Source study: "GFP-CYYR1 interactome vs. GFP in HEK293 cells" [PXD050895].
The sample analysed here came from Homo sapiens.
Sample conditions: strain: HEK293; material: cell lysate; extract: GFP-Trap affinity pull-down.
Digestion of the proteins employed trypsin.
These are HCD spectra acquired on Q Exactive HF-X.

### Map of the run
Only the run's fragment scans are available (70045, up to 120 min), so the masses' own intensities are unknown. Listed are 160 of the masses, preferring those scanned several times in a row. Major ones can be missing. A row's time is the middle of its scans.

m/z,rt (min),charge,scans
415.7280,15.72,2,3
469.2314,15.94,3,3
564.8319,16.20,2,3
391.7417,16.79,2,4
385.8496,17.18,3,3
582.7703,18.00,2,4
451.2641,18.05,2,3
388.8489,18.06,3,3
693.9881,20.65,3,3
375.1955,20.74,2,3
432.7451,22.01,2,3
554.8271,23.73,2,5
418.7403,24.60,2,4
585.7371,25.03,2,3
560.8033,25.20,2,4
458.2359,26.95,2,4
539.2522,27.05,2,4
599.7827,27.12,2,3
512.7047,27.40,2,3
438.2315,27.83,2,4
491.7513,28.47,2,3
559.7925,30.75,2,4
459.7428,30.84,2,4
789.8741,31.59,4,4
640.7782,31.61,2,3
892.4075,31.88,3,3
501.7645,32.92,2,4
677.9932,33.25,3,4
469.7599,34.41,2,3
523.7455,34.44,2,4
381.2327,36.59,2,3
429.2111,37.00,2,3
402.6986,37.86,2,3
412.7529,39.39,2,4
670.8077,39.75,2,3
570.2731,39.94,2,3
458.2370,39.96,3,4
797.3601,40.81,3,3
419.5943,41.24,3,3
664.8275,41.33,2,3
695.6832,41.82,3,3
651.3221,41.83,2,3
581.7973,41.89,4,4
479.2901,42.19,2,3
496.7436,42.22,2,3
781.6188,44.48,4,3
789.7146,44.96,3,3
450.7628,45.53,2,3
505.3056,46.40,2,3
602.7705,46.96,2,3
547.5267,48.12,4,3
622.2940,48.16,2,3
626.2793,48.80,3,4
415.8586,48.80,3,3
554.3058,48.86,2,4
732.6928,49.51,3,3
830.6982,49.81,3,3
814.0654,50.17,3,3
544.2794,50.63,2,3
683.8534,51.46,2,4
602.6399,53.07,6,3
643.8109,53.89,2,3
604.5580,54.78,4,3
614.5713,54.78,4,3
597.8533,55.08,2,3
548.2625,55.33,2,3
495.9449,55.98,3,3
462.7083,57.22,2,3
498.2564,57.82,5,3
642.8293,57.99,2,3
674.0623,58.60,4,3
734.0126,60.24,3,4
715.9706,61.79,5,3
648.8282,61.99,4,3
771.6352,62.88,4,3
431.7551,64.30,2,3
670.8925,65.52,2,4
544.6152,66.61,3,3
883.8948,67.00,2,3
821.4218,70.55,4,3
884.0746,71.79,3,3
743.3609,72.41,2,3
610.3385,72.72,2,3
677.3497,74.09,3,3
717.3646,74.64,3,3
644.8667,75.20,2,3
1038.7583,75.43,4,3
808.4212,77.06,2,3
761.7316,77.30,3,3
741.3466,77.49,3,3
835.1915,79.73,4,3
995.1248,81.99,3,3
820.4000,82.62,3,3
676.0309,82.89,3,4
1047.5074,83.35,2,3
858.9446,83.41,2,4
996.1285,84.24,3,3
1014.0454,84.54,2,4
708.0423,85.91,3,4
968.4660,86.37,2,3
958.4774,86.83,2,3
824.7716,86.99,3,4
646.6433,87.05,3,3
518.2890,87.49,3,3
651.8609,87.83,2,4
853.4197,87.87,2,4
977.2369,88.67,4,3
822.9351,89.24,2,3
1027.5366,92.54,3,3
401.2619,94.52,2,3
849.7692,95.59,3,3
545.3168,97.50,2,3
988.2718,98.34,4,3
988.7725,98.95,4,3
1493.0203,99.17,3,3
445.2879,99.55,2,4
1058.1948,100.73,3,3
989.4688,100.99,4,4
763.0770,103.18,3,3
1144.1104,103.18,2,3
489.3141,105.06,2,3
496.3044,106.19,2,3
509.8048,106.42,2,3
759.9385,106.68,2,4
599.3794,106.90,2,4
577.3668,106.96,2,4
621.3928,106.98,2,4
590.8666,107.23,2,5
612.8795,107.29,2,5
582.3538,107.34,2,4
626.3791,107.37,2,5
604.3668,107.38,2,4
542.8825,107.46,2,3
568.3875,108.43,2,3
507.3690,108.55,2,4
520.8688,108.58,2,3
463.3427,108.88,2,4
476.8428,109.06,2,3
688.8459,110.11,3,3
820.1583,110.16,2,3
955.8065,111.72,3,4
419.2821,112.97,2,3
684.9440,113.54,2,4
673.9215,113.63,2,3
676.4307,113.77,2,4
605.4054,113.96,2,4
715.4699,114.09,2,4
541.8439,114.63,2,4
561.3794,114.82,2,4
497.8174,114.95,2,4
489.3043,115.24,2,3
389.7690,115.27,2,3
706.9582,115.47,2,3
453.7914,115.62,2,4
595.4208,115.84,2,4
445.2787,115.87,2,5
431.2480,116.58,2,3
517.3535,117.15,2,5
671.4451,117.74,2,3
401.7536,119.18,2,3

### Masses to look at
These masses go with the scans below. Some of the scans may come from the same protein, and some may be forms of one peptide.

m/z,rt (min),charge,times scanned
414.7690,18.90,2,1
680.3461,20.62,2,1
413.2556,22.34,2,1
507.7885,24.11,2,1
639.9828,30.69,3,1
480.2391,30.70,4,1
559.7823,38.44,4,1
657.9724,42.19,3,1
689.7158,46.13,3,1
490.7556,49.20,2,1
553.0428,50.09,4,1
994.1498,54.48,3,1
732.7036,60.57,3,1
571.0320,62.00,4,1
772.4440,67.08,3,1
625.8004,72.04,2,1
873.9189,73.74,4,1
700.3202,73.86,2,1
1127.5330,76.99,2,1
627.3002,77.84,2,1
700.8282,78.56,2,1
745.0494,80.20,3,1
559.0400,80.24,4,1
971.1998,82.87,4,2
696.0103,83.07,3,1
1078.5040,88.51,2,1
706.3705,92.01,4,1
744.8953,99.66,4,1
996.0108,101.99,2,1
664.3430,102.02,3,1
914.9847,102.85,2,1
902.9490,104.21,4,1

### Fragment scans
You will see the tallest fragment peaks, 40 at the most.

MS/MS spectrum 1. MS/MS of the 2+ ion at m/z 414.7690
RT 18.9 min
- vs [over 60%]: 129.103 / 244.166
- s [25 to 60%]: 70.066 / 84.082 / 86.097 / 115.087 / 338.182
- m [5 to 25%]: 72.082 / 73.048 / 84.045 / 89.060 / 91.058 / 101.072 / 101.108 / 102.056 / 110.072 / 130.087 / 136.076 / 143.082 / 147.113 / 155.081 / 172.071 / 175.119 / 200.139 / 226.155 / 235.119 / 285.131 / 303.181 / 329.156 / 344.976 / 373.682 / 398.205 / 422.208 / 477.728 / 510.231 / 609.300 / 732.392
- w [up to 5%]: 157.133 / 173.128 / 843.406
Peptide: KIQALQK
Conf.: long shot
Lower-ranked matches: KLQALQK [long shot]; KKTVPQK [long shot]
Source protein: Kinesin-like protein KIF1B (KIF1B, O60333) (or a close relative), if the peptide is right
Peak labels (first sequence):
84.045,imm. Q-17
84.082,imm. K-17
86.097,imm. L/I
101.072,imm. Q
101.108,a_1
129.103,y_1-18
130.087,y_1-17
147.113,y_1

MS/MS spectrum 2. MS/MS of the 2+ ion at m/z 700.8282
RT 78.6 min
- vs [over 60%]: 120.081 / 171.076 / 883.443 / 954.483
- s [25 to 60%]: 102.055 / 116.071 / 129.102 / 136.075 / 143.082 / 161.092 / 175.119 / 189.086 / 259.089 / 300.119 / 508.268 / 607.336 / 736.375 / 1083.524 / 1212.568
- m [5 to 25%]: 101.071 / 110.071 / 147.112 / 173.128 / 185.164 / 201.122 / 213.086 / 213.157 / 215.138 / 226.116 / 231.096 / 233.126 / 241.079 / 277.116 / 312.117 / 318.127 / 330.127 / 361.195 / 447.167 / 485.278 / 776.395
Peptide: STEEAFEVFWR
Conf.: near certain
Source protein: Kinesin-like protein KIF23 (KIF23, Q02241)
Peak labels:
102.055,imm. E
120.081,imm. F
161.092,a_2
171.076,b_2-18
175.119,y_1
189.086,b_2
213.086,internal TE-18
231.096,internal TE
277.116,internal FE
300.119,b_3-18
312.117,internal EEA-18
318.127,b_3
330.127,internal EEA
361.195,y_2
447.167,b_4
508.268,y_3
607.336,y_4
736.375,y_5
883.443,y_6
954.483,y_7
1083.524,y_8
1212.568,y_9

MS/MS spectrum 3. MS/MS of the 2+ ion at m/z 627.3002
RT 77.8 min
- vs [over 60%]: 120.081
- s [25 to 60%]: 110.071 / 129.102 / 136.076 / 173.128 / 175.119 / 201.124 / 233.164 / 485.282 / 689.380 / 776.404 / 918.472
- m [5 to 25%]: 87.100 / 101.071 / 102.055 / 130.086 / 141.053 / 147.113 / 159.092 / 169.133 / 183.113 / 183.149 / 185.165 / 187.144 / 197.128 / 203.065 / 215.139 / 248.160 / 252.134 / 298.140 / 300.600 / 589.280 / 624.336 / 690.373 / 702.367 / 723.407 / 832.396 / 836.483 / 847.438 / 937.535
Peptide: not identified

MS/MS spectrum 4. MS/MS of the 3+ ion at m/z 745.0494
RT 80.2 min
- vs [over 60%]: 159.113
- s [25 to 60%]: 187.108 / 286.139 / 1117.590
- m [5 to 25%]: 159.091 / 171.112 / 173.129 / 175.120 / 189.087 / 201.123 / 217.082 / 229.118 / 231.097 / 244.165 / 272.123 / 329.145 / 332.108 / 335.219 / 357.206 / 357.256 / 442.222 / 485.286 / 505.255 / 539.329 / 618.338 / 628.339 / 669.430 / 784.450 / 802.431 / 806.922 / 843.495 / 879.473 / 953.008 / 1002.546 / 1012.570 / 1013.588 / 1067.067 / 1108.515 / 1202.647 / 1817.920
Peptide: SEDISKFDWLDLDPLSKPK
Conf.: very likely
Source protein: Phosphatidylinositol 4-phosphate 3-kinase C2 domain-containing subunit alpha (PIK3C2A, O00443)
Peak labels:
159.091,imm. W
189.087,a_2
217.082,b_2
244.165,y_2
332.108,b_3
335.219,y_6^2
669.430,y_6
784.450,y_7
1012.570,y_9

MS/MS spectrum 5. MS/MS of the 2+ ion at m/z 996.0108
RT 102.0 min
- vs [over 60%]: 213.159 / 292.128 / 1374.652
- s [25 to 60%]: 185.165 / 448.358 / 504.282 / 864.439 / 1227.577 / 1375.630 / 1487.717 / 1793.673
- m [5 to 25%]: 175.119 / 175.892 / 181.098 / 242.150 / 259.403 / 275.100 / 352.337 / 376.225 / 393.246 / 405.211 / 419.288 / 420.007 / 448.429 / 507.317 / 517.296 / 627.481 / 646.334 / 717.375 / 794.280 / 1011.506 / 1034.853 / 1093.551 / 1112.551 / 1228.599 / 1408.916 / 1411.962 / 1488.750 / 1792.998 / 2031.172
Peptide: LVYQIFDTFFAEQIEK
Conf.: near certain
Source protein: DNA (cytosine-5)-methyltransferase 1 (DNMT1, P26358)
Peak labels:
185.165,a_2
213.159,b_2
242.150,internal QI
292.128,internal YQ
376.225,b_3
405.211,internal YQI
504.282,b_4
517.296,y_4
646.334,y_5
717.375,y_6
864.439,y_7
1011.506,y_8
1112.551,y_9
1227.577,y_10
1374.652,y_11
1487.717,y_12

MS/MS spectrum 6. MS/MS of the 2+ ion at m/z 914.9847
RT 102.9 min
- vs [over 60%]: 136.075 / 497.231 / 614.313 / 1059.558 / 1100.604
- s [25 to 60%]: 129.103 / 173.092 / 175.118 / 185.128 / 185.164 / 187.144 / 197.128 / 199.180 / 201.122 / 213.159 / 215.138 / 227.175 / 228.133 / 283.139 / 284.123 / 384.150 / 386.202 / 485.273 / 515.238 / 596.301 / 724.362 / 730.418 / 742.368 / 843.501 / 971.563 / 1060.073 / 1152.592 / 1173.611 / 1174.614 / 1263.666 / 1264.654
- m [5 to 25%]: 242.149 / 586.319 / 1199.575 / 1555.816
Peptide: FRALLELQEYFGSLAA as its M+1 isotope
Conf.: very likely
Source protein: Inosine triphosphate pyrophosphatase (ITPA, Q9BY32)
Peak labels:
136.075,imm. Y
730.418,b_6
843.501,b_7
971.563,b_8
1100.604,b_9
1263.666,b_10

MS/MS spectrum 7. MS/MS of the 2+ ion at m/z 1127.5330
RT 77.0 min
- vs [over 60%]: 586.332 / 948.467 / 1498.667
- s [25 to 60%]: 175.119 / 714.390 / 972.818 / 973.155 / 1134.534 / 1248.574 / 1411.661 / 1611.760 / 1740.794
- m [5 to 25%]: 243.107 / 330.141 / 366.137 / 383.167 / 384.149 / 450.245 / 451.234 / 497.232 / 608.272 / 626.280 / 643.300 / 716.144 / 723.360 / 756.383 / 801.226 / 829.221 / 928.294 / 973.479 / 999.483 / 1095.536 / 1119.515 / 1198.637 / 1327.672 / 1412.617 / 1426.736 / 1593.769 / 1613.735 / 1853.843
Peptide: NGASALEISYNGEPQSWFQR
Conf.: near certain
Source protein: DNA (cytosine-5)-methyltransferase 1 (DNMT1, P26358)
Peak labels:
175.119,y_1
243.107,b_3
330.141,b_4
383.167,b_5-18
384.149,b_5-17
450.245,y_3
497.232,b_6-17
626.280,b_7-17
643.300,b_7
723.360,y_5
756.383,b_8
948.467,y_7
1134.534,y_9
1248.574,y_10
1498.667,y_12
1611.760,y_13
1740.794,y_14

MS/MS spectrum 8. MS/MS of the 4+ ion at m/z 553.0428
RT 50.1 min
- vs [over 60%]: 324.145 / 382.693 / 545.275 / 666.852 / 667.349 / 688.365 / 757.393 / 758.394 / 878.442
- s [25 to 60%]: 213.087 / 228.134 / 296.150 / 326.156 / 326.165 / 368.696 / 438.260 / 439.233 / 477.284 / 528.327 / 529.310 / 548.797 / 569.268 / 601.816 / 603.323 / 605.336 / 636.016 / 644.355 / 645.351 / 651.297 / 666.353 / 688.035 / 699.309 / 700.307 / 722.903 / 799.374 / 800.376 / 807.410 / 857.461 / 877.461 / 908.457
Peptide: ENRNHLLPDIVTCVQSSRK
Conf.: near certain
Source protein: Cancer-related nucleoside-triphosphatase (NTPCR, Q9BSD7)
Peak labels:
326.156,b_5^2
382.693,b_6^2
439.233,b_7^2
477.284,y_4
545.275,b_9^2
548.797,parent-17^4
601.816,b_10^2
605.336,y_5
651.297,b_5
666.852,y_12^2
667.349,y_12^2 13C
688.365,b_18^3
807.410,y_7
877.461,b_7
908.457,y_8

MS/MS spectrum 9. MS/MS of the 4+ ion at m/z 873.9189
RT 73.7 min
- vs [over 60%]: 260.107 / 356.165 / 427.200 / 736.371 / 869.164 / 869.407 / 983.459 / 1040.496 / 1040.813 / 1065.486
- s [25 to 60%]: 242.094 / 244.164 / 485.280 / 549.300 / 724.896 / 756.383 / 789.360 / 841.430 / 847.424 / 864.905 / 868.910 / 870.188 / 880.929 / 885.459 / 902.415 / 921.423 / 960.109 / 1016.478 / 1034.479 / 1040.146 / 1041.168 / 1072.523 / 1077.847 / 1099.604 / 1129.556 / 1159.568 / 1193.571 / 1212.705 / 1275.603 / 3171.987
Peptide: QMIAVADENQNHHLEPEEVLKYSEFFTGSK as its M+2 isotope
Conf.: toss-up
Lower-ranked matches: QMIAVADEN(deam)QNHHLEPEEVLKYSEFFTGSK as its M+1 isotope [long shot]; QMIAVADENQN(deam)HHLEPEEVLKYSEFFTGSK as its M+1 isotope [long shot]
Source protein: 45 kDa calcium-binding protein (SDF4, Q9BRK5)
Peak labels (first sequence):
242.094,b_2-18
260.107,b_2
356.165,b_3-17
427.200,b_4-17
868.910,parent-18^4
869.164,parent-17^4
869.407,parent-17^4 13C
880.929,y_15^2
902.415,y_8
921.423,y_23^3
983.459,y_25^3
1016.478,y_26^3
1034.479,b_18-18^2
1040.146,y_27^3
1065.486,y_9
1077.847,y_28^3
1193.571,y_10

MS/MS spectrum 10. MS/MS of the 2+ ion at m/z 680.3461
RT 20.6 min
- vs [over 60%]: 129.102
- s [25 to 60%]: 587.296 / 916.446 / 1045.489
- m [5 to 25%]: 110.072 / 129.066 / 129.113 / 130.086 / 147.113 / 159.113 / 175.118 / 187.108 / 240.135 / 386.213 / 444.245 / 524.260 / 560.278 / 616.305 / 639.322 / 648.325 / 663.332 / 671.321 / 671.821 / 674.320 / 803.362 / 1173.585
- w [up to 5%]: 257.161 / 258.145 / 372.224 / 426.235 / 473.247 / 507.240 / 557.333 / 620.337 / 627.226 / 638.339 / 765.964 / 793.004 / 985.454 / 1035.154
Peptide: SVKEIENSSPNR
Conf.: near certain
Source protein: Terminal uridylyltransferase 4 (TUT4, Q5TAX3)
Peak labels:
129.113,imm. R
159.113,a_2
175.118,y_1
187.108,b_2
240.135,internal KE-18
258.145,internal KE
386.213,y_3
426.235,b_4-18
444.245,b_4
473.247,y_4
557.333,b_5
560.278,y_5
587.296,y_10^2
674.320,y_6
803.362,y_7
916.446,y_8
1045.489,y_9
1173.585,y_10

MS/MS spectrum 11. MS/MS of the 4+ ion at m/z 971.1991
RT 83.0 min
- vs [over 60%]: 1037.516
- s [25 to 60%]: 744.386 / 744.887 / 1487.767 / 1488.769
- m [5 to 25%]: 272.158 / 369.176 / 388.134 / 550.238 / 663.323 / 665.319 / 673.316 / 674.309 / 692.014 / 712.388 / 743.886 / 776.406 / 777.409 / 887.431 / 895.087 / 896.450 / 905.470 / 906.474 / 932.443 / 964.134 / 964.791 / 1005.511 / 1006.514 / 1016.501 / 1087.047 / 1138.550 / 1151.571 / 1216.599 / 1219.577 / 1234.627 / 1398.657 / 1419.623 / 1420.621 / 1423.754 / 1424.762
Peptide: SLAAETTEEEEEEEEVPWTQHEFELAQWAFRK as its M+3 isotope
Conf.: toss-up
Source protein: Kinesin-like protein KIF1B (KIF1B, O60333), if the peptide is right
Peak labels:
272.158,b_3
388.134,internal EEE
692.014,y_16^3
887.431,y_14-17^2
1037.516,y_16^2
1087.047,y_17^2
1151.571,y_18^2

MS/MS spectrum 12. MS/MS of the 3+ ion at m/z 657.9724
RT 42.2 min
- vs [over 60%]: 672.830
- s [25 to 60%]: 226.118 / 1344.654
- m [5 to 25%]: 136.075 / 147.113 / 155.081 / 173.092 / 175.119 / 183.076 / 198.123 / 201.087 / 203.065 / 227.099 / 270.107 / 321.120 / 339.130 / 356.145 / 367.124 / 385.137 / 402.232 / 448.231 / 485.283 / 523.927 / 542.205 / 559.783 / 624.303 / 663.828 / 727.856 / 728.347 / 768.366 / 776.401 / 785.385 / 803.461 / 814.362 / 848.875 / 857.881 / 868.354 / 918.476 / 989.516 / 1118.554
Peptide: EASDPQPEEADGGLKSWR
Conf.: near certain
Source protein: F-actin-capping protein subunit alpha-1 (CAPZA1, P52907)
Peak labels:
173.092,a_2
175.119,y_1
183.076,b_2-18
198.123,internal PQ-28
201.087,b_2
203.065,internal SD
226.118,internal PQ
270.107,b_3-18
356.145,internal PEE
385.137,b_4-18
402.232,y_7^2
448.231,y_3
542.205,internal PEEAD
559.783,y_10^2
624.303,y_11^2
663.828,y_12-18^2
672.830,y_12^2
727.856,y_13-18^2
728.347,y_13-17^2
785.385,y_14^2
918.476,y_8
989.516,y_9
1118.554,y_10
1344.654,y_12

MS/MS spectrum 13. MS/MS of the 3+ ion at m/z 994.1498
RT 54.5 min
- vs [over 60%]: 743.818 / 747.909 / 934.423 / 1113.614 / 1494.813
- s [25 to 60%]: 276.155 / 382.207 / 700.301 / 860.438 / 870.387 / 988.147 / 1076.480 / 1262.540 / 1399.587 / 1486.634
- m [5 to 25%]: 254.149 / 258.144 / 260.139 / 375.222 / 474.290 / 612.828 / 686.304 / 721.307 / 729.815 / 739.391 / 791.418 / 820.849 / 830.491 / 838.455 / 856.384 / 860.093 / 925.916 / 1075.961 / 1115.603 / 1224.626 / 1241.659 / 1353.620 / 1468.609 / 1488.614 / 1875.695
Peptide: TWDWRETGTEHSPGVQPADVKEVVEK
Conf.: very likely
Source protein: Mth938 domain-containing protein (AAMDC, Q9H7C9)
Peak labels:
254.149,internal PGV
258.144,y_2-18
260.139,a_2
276.155,y_2
375.222,y_3
382.207,internal PGVQ
474.290,y_4
612.828,y_11-17^2
700.301,b_11^2
739.391,y_14-17^2
743.818,b_12^2
747.909,y_14^2
791.418,y_15^2
820.849,b_14^2
830.491,y_7
856.384,b_6-18
860.093,y_23^3
870.387,b_15^2
925.916,b_16-17^2
934.423,b_16^2
988.147,parent-18^3
1075.961,b_19^2
1113.614,y_10
1224.626,y_11-17
1241.659,y_11
1262.540,b_10
1399.587,b_11
1468.609,b_12-18
1486.634,b_12
1494.813,y_14

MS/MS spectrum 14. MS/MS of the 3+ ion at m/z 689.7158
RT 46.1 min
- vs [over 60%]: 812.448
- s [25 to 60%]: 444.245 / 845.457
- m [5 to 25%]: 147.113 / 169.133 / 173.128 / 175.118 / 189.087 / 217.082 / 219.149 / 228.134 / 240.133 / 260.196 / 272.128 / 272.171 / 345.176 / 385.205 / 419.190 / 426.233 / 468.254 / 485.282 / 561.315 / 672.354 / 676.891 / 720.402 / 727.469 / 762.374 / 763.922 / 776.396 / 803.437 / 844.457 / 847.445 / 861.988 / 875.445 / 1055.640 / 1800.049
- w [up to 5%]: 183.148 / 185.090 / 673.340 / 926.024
Peptide: SEKVPSSPAEAEKGPSLLLK
Conf.: near certain
Source protein: Terminal uridylyltransferase 4 (TUT4, Q5TAX3)
Peak labels:
147.113,y_1
185.090,internal PS
189.087,a_2
217.082,b_2
260.196,y_2
345.176,b_3
426.233,b_4-18
444.245,b_4
676.891,y_13^2
720.402,y_14^2
727.469,y_7
763.922,y_15^2
803.437,y_16-18^2
812.448,y_16^2
861.988,y_17^2
926.024,y_18^2
1055.640,y_10

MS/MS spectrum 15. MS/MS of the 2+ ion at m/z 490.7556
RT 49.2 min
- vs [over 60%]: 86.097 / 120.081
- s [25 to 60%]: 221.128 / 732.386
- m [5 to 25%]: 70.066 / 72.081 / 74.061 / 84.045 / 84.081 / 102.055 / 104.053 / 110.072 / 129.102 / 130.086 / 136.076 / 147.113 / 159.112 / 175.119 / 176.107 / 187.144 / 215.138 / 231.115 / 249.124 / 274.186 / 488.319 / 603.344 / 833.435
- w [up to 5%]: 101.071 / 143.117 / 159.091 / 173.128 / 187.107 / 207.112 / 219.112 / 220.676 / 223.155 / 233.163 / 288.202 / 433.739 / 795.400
Peptide: FTEDSLLR
Conf.: near certain
Source protein: DNA (cytosine-5)-methyltransferase 1 (DNMT1, P26358)
Peak labels:
74.061,imm. T
84.045,imm. E-18
86.097,imm. L/I
102.055,imm. E
120.081,imm. F
175.119,y_1
221.128,a_2
231.115,b_2-18
249.124,b_2
288.202,y_2
488.319,y_4
603.344,y_5
732.386,y_6
833.435,y_7

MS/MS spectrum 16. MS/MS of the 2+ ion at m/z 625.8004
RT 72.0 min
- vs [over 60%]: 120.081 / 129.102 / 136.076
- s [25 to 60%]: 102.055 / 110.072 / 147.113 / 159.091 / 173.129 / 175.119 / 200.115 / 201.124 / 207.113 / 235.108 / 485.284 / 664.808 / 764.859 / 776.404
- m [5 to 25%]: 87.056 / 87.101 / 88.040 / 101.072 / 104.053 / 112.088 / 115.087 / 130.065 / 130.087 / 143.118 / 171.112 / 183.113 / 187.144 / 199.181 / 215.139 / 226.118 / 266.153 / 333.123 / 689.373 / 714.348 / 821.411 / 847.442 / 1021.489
Peptide: no peptide assigned

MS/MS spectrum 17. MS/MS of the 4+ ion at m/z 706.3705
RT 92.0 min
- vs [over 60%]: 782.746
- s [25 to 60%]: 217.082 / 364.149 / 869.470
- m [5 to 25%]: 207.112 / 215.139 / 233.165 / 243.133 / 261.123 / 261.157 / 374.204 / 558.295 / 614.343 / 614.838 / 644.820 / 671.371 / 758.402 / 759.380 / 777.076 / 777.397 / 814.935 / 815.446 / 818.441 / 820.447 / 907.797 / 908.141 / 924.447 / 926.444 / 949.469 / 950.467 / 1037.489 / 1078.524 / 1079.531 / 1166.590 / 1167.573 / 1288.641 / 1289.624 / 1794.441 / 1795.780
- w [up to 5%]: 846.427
Peptide: TDFIPYRDSVLTWLLRENLGGNSR
Conf.: very likely
Source protein: Kinesin-like protein KIF1B (KIF1B, O60333) (or a close relative)
Peak labels:
215.139,internal LT
217.082,b_2
233.165,internal FI-28
261.123,internal PY
261.157,internal FI
364.149,b_3
374.204,internal IPY
558.295,y_10^2
614.838,y_11^2
758.402,y_13^2
782.746,y_20^3
814.935,y_14^2
820.447,y_21^3
869.470,y_22^3
907.797,y_23^3

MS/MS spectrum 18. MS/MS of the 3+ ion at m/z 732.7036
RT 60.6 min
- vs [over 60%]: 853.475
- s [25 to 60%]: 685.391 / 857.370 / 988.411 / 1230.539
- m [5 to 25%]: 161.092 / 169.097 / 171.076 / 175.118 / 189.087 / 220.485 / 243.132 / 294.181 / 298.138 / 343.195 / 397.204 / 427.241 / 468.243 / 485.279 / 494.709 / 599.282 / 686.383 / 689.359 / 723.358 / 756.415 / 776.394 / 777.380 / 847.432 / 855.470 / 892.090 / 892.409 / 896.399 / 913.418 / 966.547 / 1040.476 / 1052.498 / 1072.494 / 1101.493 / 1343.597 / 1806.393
Peptide: ARQQDEEMLELPAPAEVAAK
Conf.: very likely
Source protein: DNA mismatch repair protein Mlh1 (MLH1, P40692)
Peak labels:
169.097,internal PA
243.132,internal LE
298.138,internal PAE
343.195,y_7^2
397.204,internal PAEV
427.241,y_9^2
468.243,internal PAEVA
494.709,b_8^2
599.282,b_5
685.391,y_7
756.415,y_8
853.475,y_9
857.370,b_7
896.399,b_16-17^2
966.547,y_10
988.411,b_8
1101.493,b_9
1230.539,b_10

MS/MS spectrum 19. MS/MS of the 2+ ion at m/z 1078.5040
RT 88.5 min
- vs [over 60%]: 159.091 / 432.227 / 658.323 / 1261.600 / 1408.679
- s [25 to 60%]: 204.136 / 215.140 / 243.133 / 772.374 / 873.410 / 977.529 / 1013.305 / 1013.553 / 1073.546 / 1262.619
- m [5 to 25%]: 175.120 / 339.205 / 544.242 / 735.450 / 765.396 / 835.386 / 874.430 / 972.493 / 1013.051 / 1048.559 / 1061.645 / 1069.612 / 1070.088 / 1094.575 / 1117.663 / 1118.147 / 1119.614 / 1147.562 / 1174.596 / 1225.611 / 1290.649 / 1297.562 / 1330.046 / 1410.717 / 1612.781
Peptide: LEWDGFFSTTVTNPEPMGK
Conf.: near certain
Source protein: DNA (cytosine-5)-methyltransferase 1 (DNMT1, P26358)
Peak labels:
159.091,imm. W
204.136,y_2
215.140,a_2
243.133,b_2
432.227,y_4
544.242,b_4
658.323,y_6
772.374,y_7
873.410,y_8
972.493,y_9
1073.546,y_10
1174.596,y_11
1261.600,y_12
1408.679,y_13
1612.781,y_15

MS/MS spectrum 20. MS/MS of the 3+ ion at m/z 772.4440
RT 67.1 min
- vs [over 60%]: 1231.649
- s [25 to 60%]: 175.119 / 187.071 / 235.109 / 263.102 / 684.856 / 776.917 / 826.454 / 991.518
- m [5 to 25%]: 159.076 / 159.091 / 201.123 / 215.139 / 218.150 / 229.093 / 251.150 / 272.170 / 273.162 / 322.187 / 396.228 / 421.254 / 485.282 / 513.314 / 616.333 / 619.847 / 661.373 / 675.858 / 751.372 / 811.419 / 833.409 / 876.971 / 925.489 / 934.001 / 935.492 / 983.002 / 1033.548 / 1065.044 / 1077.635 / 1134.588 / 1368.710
Peptide: TAPARVPTLAVPAISLPDDVRR
Conf.: toss-up
Source protein: DNA (cytosine-5)-methyltransferase 1 (DNMT1, P26358), if the peptide is right
Peak labels:
175.119,y_1
273.162,y_4^2
619.847,y_11^2
1077.635,b_11

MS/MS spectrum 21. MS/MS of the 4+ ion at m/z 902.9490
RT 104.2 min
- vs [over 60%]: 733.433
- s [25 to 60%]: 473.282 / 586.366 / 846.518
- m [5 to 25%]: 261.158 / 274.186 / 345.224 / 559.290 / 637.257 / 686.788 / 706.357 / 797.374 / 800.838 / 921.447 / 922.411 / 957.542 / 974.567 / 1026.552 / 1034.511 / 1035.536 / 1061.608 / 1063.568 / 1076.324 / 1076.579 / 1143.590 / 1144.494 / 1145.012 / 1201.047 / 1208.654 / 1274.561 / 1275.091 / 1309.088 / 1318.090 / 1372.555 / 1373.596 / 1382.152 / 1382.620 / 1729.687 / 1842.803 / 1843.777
Peptide: NADCS(-h2o)SGP(ox)GQRVCVIDEIGKMELFSQLFIQAVR
Conf.: long shot
Source protein: Cancer-related nucleoside-triphosphatase (NTPCR, Q9BSD7), if the peptide is right
Peak labels:
261.158,internal LF
274.186,y_2
345.224,y_3
473.282,y_4
586.366,y_5
637.257,b_13^2
686.788,b_14^2
733.433,y_6
800.838,b_16^2
846.518,y_7
957.542,y_8-17
974.567,y_8
1061.608,y_9
1144.494,b_22^2
1201.047,b_23^2
1309.088,b_25-18^2
1318.090,b_25^2
1372.555,b_14
1373.596,b_26-17^2
1842.803,b_18

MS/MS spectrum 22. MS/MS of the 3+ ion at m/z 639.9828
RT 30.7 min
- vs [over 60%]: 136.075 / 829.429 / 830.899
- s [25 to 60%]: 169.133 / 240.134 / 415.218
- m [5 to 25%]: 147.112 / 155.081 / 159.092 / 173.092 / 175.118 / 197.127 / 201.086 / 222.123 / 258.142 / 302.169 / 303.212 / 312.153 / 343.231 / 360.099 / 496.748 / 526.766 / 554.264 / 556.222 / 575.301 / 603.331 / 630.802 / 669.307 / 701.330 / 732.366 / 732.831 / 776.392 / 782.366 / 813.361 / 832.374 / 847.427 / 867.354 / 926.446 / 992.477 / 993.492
Peptide: KEPVDEDLYPEHYRK
Conf.: near certain
Source protein: DNA (cytosine-5)-methyltransferase 1 (DNMT1, P26358)
Peak labels:
136.075,imm. Y
147.112,y_1
169.133,internal PV-28
197.127,internal PV
240.134,b_2-18
258.142,b_2
302.169,y_4^2
303.212,y_2
312.153,internal PVD
360.099,internal DED
415.218,y_6^2
496.748,y_7^2
554.264,y_13^3
556.222,internal PVDED
603.331,y_4
669.307,internal PVDEDL
732.366,y_5
732.831,y_11^2
782.366,y_12^2
813.361,b_7
829.429,y_6
830.899,y_13^2
926.446,b_8
992.477,y_7

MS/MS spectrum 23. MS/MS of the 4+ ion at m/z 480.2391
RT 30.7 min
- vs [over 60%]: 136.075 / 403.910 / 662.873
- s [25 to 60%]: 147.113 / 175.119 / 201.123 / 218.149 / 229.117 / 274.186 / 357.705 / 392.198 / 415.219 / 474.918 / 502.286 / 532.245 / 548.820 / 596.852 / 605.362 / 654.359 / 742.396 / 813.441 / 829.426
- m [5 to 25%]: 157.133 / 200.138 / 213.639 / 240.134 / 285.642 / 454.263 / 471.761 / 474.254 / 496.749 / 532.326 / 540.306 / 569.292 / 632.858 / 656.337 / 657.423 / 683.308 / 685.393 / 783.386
The same neutral mass as scan 22, at another charge and at about the same time. Shared peaks include scan 22's y_1, y_6, y_6^2 and y_7^2.
Peptide: KEPVDEDLYPEHYRK
Conf.: very likely
Source protein: DNA (cytosine-5)-methyltransferase 1 (DNMT1, P26358)
Peak labels:
136.075,imm. Y
147.113,y_1
240.134,b_2-18
415.219,y_6^2
454.263,b_4
496.749,y_7^2
569.292,b_5
829.426,y_6

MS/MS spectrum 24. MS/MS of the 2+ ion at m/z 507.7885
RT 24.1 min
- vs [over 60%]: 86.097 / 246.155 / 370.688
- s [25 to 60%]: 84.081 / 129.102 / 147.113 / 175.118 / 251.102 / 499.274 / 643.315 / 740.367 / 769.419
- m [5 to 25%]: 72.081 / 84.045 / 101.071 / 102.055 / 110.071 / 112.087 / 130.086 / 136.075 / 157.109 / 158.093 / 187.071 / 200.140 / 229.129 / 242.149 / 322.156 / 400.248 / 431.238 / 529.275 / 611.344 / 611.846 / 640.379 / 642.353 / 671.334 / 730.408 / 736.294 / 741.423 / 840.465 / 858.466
Peptide: RQELLEAR
Conf.: near certain
Source protein: Serine/threonine-protein kinase tousled-like 2 (TLK2, Q86UE8) (or a close relative)
Peak labels:
84.045,imm. E-18
86.097,imm. L/I
101.071,imm. Q
102.055,imm. E
112.087,imm. R-17
157.109,y_1-18
158.093,y_1-17
175.118,y_1
229.129,y_2-17
246.155,y_2
499.274,parent-17^2
640.379,b_5
730.408,y_6
741.423,a_6
769.419,b_6
858.466,y_7

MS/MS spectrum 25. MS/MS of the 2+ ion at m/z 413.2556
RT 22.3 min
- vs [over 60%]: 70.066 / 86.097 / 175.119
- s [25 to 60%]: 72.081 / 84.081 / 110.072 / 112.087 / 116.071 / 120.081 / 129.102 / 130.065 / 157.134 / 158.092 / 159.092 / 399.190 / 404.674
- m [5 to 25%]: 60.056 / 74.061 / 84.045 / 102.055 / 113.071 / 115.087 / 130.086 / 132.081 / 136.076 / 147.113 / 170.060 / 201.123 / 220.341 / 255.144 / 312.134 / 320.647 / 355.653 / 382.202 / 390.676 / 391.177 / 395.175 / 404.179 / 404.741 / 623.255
Peptide: RAVNLPR
Conf.: toss-up
Source protein: Phosphatidylinositol 4-phosphate 3-kinase C2 domain-containing subunit alpha (PIK3C2A, O00443), if the peptide is right
Peak labels:
70.066,imm. P
72.081,imm. V
86.097,imm. L/I
112.087,imm. R-17
158.092,y_1-17
175.119,y_1
255.144,y_2-17
404.741,parent-17^2

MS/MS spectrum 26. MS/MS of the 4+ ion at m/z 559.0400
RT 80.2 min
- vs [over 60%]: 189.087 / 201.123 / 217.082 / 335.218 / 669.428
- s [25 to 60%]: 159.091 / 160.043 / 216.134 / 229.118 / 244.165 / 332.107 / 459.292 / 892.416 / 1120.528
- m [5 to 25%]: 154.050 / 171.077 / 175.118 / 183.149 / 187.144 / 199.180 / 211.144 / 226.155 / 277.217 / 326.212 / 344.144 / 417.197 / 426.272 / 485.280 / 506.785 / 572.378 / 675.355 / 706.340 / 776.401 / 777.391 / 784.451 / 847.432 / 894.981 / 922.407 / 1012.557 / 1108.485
Same neutral mass as scan 4, at another charge and at about the same time. The peaks in common include that scan's b_2, b_3, y_2, y_6, y_6^2, y_7 and y_9.
Peptide: SEDISKFDWLDLDPLSKPK
Conf.: near certain
Source protein: Phosphatidylinositol 4-phosphate 3-kinase C2 domain-containing subunit alpha (PIK3C2A, O00443)
Peak labels:
159.091,imm. W
183.149,internal PL-28
189.087,a_2
201.123,internal IS
211.144,internal PL
216.134,internal SK
217.082,b_2
226.155,y_2-18
229.118,internal DI
244.165,y_2
326.212,y_6-18^2
332.107,b_3
335.218,y_6^2
344.144,internal DLD
426.272,internal PLSK
459.292,y_4
506.785,y_9^2
572.378,y_5
669.428,y_6
784.451,y_7
894.981,y_15^2
922.407,b_8
1012.557,y_9
1108.485,b_9

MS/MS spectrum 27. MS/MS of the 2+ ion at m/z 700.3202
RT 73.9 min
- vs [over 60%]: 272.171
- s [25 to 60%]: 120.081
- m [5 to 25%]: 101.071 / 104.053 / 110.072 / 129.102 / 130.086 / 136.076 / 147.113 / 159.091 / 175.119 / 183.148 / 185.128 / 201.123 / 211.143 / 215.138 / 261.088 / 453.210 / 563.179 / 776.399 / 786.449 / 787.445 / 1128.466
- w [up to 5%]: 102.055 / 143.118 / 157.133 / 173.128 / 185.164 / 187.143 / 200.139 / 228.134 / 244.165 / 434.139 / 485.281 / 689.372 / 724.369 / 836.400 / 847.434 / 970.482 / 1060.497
Peptide: (ac)-MMEELHSLDPR
Conf.: near certain
Source protein: Serine/threonine-protein kinase tousled-like 2 (TLK2, Q86UE8)
Peak labels:
102.055,imm. E
104.053,imm. M
110.072,imm. H
173.128,internal SL-28
175.119,y_1
201.123,internal SL
261.088,internal ME
272.171,y_2
434.139,b_3
453.210,internal HSLD
563.179,b_4
724.369,y_6
1128.466,b_9

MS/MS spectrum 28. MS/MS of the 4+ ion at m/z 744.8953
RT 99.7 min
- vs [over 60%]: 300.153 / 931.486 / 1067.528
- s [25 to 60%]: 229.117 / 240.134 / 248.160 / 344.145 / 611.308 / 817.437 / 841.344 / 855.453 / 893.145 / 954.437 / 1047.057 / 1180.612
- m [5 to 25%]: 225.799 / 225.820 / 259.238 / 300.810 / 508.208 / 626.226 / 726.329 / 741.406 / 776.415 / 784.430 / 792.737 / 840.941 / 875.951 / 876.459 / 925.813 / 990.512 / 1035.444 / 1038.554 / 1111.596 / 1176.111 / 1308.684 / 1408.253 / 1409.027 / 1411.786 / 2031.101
Peptide: ALDIDVEKLTQAELEKLLLDDSFETK
Conf.: near certain
Source protein: Phosphatidylinositol 4-phosphate 3-kinase C2 domain-containing subunit alpha (PIK3C2A, O00443)
Peak labels:
229.117,internal LD
248.160,y_2
300.153,b_3
344.145,internal DID
611.308,y_5
726.329,y_6
841.344,y_7
855.453,y_22^3
875.951,y_15^2
876.459,y_15^2 13C
893.145,y_23^3
931.486,y_24^3
954.437,y_8
990.512,y_17^2
1038.554,y_18-17^2
1047.057,y_18^2
1067.528,y_9
1180.612,y_10
1308.684,y_11

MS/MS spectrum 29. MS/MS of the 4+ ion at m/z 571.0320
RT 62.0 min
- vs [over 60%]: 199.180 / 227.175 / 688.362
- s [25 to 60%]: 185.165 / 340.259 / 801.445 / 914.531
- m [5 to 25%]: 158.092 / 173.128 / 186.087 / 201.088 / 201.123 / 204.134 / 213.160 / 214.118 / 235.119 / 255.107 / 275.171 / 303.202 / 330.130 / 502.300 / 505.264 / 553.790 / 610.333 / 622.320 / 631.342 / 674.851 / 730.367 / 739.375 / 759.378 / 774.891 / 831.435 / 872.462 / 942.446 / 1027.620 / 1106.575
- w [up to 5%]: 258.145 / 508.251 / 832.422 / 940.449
Peptide: EAGNINQSLM(ox)TLRTCMDVLR
Conf.: toss-up
Source protein: Kinesin-like protein KIF23 (KIF23, Q02241), if the peptide is right
Peak labels:
158.092,y_1-17
201.088,b_2
502.300,y_4
553.790,y_9^2
1106.575,y_9
Likely interfering peptide: ILLLGEAQVGK/2 at m/z 570.85, with y_2 204.134, b_2 227.175, y_3 303.202, b_3 340.259, y_6 631.342, y_7 688.362, y_8 801.445, y_9 914.531, y_10 1027.620

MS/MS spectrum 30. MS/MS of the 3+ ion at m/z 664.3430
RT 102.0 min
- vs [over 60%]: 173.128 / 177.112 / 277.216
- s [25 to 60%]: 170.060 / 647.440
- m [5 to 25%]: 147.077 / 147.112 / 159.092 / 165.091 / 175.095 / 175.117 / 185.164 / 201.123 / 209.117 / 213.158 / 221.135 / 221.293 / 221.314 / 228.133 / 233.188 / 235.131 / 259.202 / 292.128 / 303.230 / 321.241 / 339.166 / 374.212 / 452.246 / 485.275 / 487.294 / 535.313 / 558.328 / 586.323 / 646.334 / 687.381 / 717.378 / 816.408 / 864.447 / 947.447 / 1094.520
The same neutral mass as scan 5, at another charge and at about the same time. Shared peaks include scan 5's b_2, y_5, y_6 and y_7.
Peptide: LVYQIFDTFFAEQIEK
Conf.: very likely
Source protein: DNA (cytosine-5)-methyltransferase 1 (DNMT1, P26358)
Peak labels:
147.112,y_1
185.164,a_2
213.158,b_2
646.334,y_5
717.378,y_6
864.447,y_7

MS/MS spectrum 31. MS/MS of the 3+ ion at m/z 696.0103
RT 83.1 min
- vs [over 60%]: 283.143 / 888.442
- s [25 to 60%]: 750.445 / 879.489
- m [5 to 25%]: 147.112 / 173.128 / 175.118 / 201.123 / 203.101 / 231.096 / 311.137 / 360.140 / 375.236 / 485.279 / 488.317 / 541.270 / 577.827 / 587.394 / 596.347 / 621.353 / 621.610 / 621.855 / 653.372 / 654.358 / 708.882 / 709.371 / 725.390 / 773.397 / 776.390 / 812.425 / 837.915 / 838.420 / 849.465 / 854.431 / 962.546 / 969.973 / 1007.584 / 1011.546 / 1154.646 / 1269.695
Peptide: FYTEEFDFKEYVISIR
Conf.: near certain
Source protein: Terminal uridylyltransferase 4 (TUT4, Q5TAX3)
Peak labels:
173.128,internal IS-28
175.118,y_1
201.123,internal IS
203.101,internal TE-28
231.096,internal TE
283.143,a_2
311.137,b_2
360.140,internal TEE
375.236,y_3
488.317,y_4
577.827,y_9^2
587.394,y_5
708.882,y_11^2
750.445,y_6
773.397,y_12^2
837.915,y_13^2
838.420,y_13^2 13C
879.489,y_7
888.442,y_14^2
969.973,y_15^2
1007.584,y_8
1154.646,y_9
1269.695,y_10

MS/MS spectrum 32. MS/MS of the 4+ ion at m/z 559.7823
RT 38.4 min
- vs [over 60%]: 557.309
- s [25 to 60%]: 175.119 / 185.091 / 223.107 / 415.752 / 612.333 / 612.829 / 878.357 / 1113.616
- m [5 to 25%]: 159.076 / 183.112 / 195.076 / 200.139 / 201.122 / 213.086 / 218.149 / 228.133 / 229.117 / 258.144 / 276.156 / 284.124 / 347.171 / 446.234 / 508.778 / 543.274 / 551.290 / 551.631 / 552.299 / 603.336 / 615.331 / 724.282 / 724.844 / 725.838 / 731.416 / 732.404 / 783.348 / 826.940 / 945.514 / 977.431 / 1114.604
Peptide: ETGTEHSPGVQPADVKEVVEK
Conf.: very likely
Source protein: Mth938 domain-containing protein (AAMDC, Q9H7C9)
Peak labels:
159.076,internal TG
185.091,internal SP
200.139,internal VQ-28
201.122,internal EV-28
213.086,b_2-18
228.133,internal VQ
229.117,internal EV
258.144,y_2-18
276.156,y_2
284.124,internal PAD
415.752,y_7^2
508.778,y_9^2
557.309,y_10^2
603.336,y_5
612.333,y_11-18^2
612.829,y_11-17^2
724.282,b_7-18
731.416,y_6
878.357,b_9-18
945.514,y_8
977.431,b_10-18
1113.616,y_10

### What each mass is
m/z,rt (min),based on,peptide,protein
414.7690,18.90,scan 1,KIQALQK (only a guess),"KIF1B (or a close relative), if the peptide is right"
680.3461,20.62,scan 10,SVKEIENSSPNR,TUT4
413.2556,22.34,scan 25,RAVNLPR (uncertain),"PIK3C2A, if the peptide is right"
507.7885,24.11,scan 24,RQELLEAR,TLK2 (or a close relative)
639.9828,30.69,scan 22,KEPVDEDLYPEHYRK,DNMT1
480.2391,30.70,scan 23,KEPVDEDLYPEHYRK,DNMT1
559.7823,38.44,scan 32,ETGTEHSPGVQPADVKEVVEK,AAMDC
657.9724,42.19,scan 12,EASDPQPEEADGGLKSWR,CAPZA1
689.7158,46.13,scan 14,SEKVPSSPAEAEKGPSLLLK,TUT4
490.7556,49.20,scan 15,FTEDSLLR,DNMT1
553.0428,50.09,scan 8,ENRNHLLPDIVTCVQSSRK,NTPCR
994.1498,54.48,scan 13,TWDWRETGTEHSPGVQPADVKEVVEK,AAMDC
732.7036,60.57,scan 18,ARQQDEEMLELPAPAEVAAK,MLH1
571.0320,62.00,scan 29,EAGNINQSLM(ox)TLRTCMDVLR (uncertain),"KIF23, if the peptide is right"
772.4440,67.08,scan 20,TAPARVPTLAVPAISLPDDVRR (uncertain),"DNMT1, if the peptide is right"
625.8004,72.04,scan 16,unknown,-
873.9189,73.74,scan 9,QMIAVADENQNHHLEPEEVLKYSEFFTGSK as its M+2 isotope (uncertain),SDF4
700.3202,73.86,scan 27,(ac)-MMEELHSLDPR,TLK2
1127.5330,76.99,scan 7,NGASALEISYNGEPQSWFQR,DNMT1
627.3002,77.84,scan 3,unknown,-
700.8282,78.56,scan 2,STEEAFEVFWR,KIF23
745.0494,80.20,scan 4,SEDISKFDWLDLDPLSKPK,PIK3C2A
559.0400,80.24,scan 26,SEDISKFDWLDLDPLSKPK,PIK3C2A
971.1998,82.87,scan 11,SLAAETTEEEEEEEEVPWTQHEFELAQWAFRK as its M+3 isotope (uncertain),"KIF1B, if the peptide is right"
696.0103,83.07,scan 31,FYTEEFDFKEYVISIR,TUT4
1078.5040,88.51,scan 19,LEWDGFFSTTVTNPEPMGK,DNMT1
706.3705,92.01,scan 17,TDFIPYRDSVLTWLLRENLGGNSR,KIF1B (or a close relative)
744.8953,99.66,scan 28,ALDIDVEKLTQAELEKLLLDDSFETK,PIK3C2A
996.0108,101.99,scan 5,LVYQIFDTFFAEQIEK,DNMT1
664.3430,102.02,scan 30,LVYQIFDTFFAEQIEK,DNMT1
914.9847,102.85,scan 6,FRALLELQEYFGSLAA as its M+1 isotope,ITPA
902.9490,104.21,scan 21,NADCS(-h2o)SGP(ox)GQRVCVIDEIGKMELFSQLFIQAVR (only a guess),"NTPCR, if the peptide is right"

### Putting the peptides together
- Scans 4, 26 and 28: 2 peptides of Phosphatidylinositol 4-phosphate 3-kinase C2 domain-containing subunit alpha (PIK3C2A, O00443). These scans cover residues 87-112 and 262-280 of its 1686 residues. Scan 25 may belong here too.
- Scans 5, 7, 15, 19, 22, 23 and 30: 5 peptides of DNA (cytosine-5)-methyltransferase 1 (DNMT1, P26358). These scans cover residues 545-552, 623-638, 961-975, 1379-1398 and 1517-1535 of its 1616 residues. Scan 20 may belong here too.
- Scans 10, 14 and 31: 3 peptides of Terminal uridylyltransferase 4 (TUT4, Q5TAX3). These scans cover residues 41-52, 150-169 and 1195-1210 of its 1644 residues.
- Scans 13 and 32: 2 peptides of Mth938 domain-containing protein (AAMDC, Q9H7C9). These scans cover residues 35-60 of its 122 residues.
- Scans 24 and 27: 2 peptides of Serine/threonine-protein kinase tousled-like 2 (TLK2, Q86UE8). These scans cover residues 1-19 of its 772 residues. 1 of the peptides could also come from a close relative.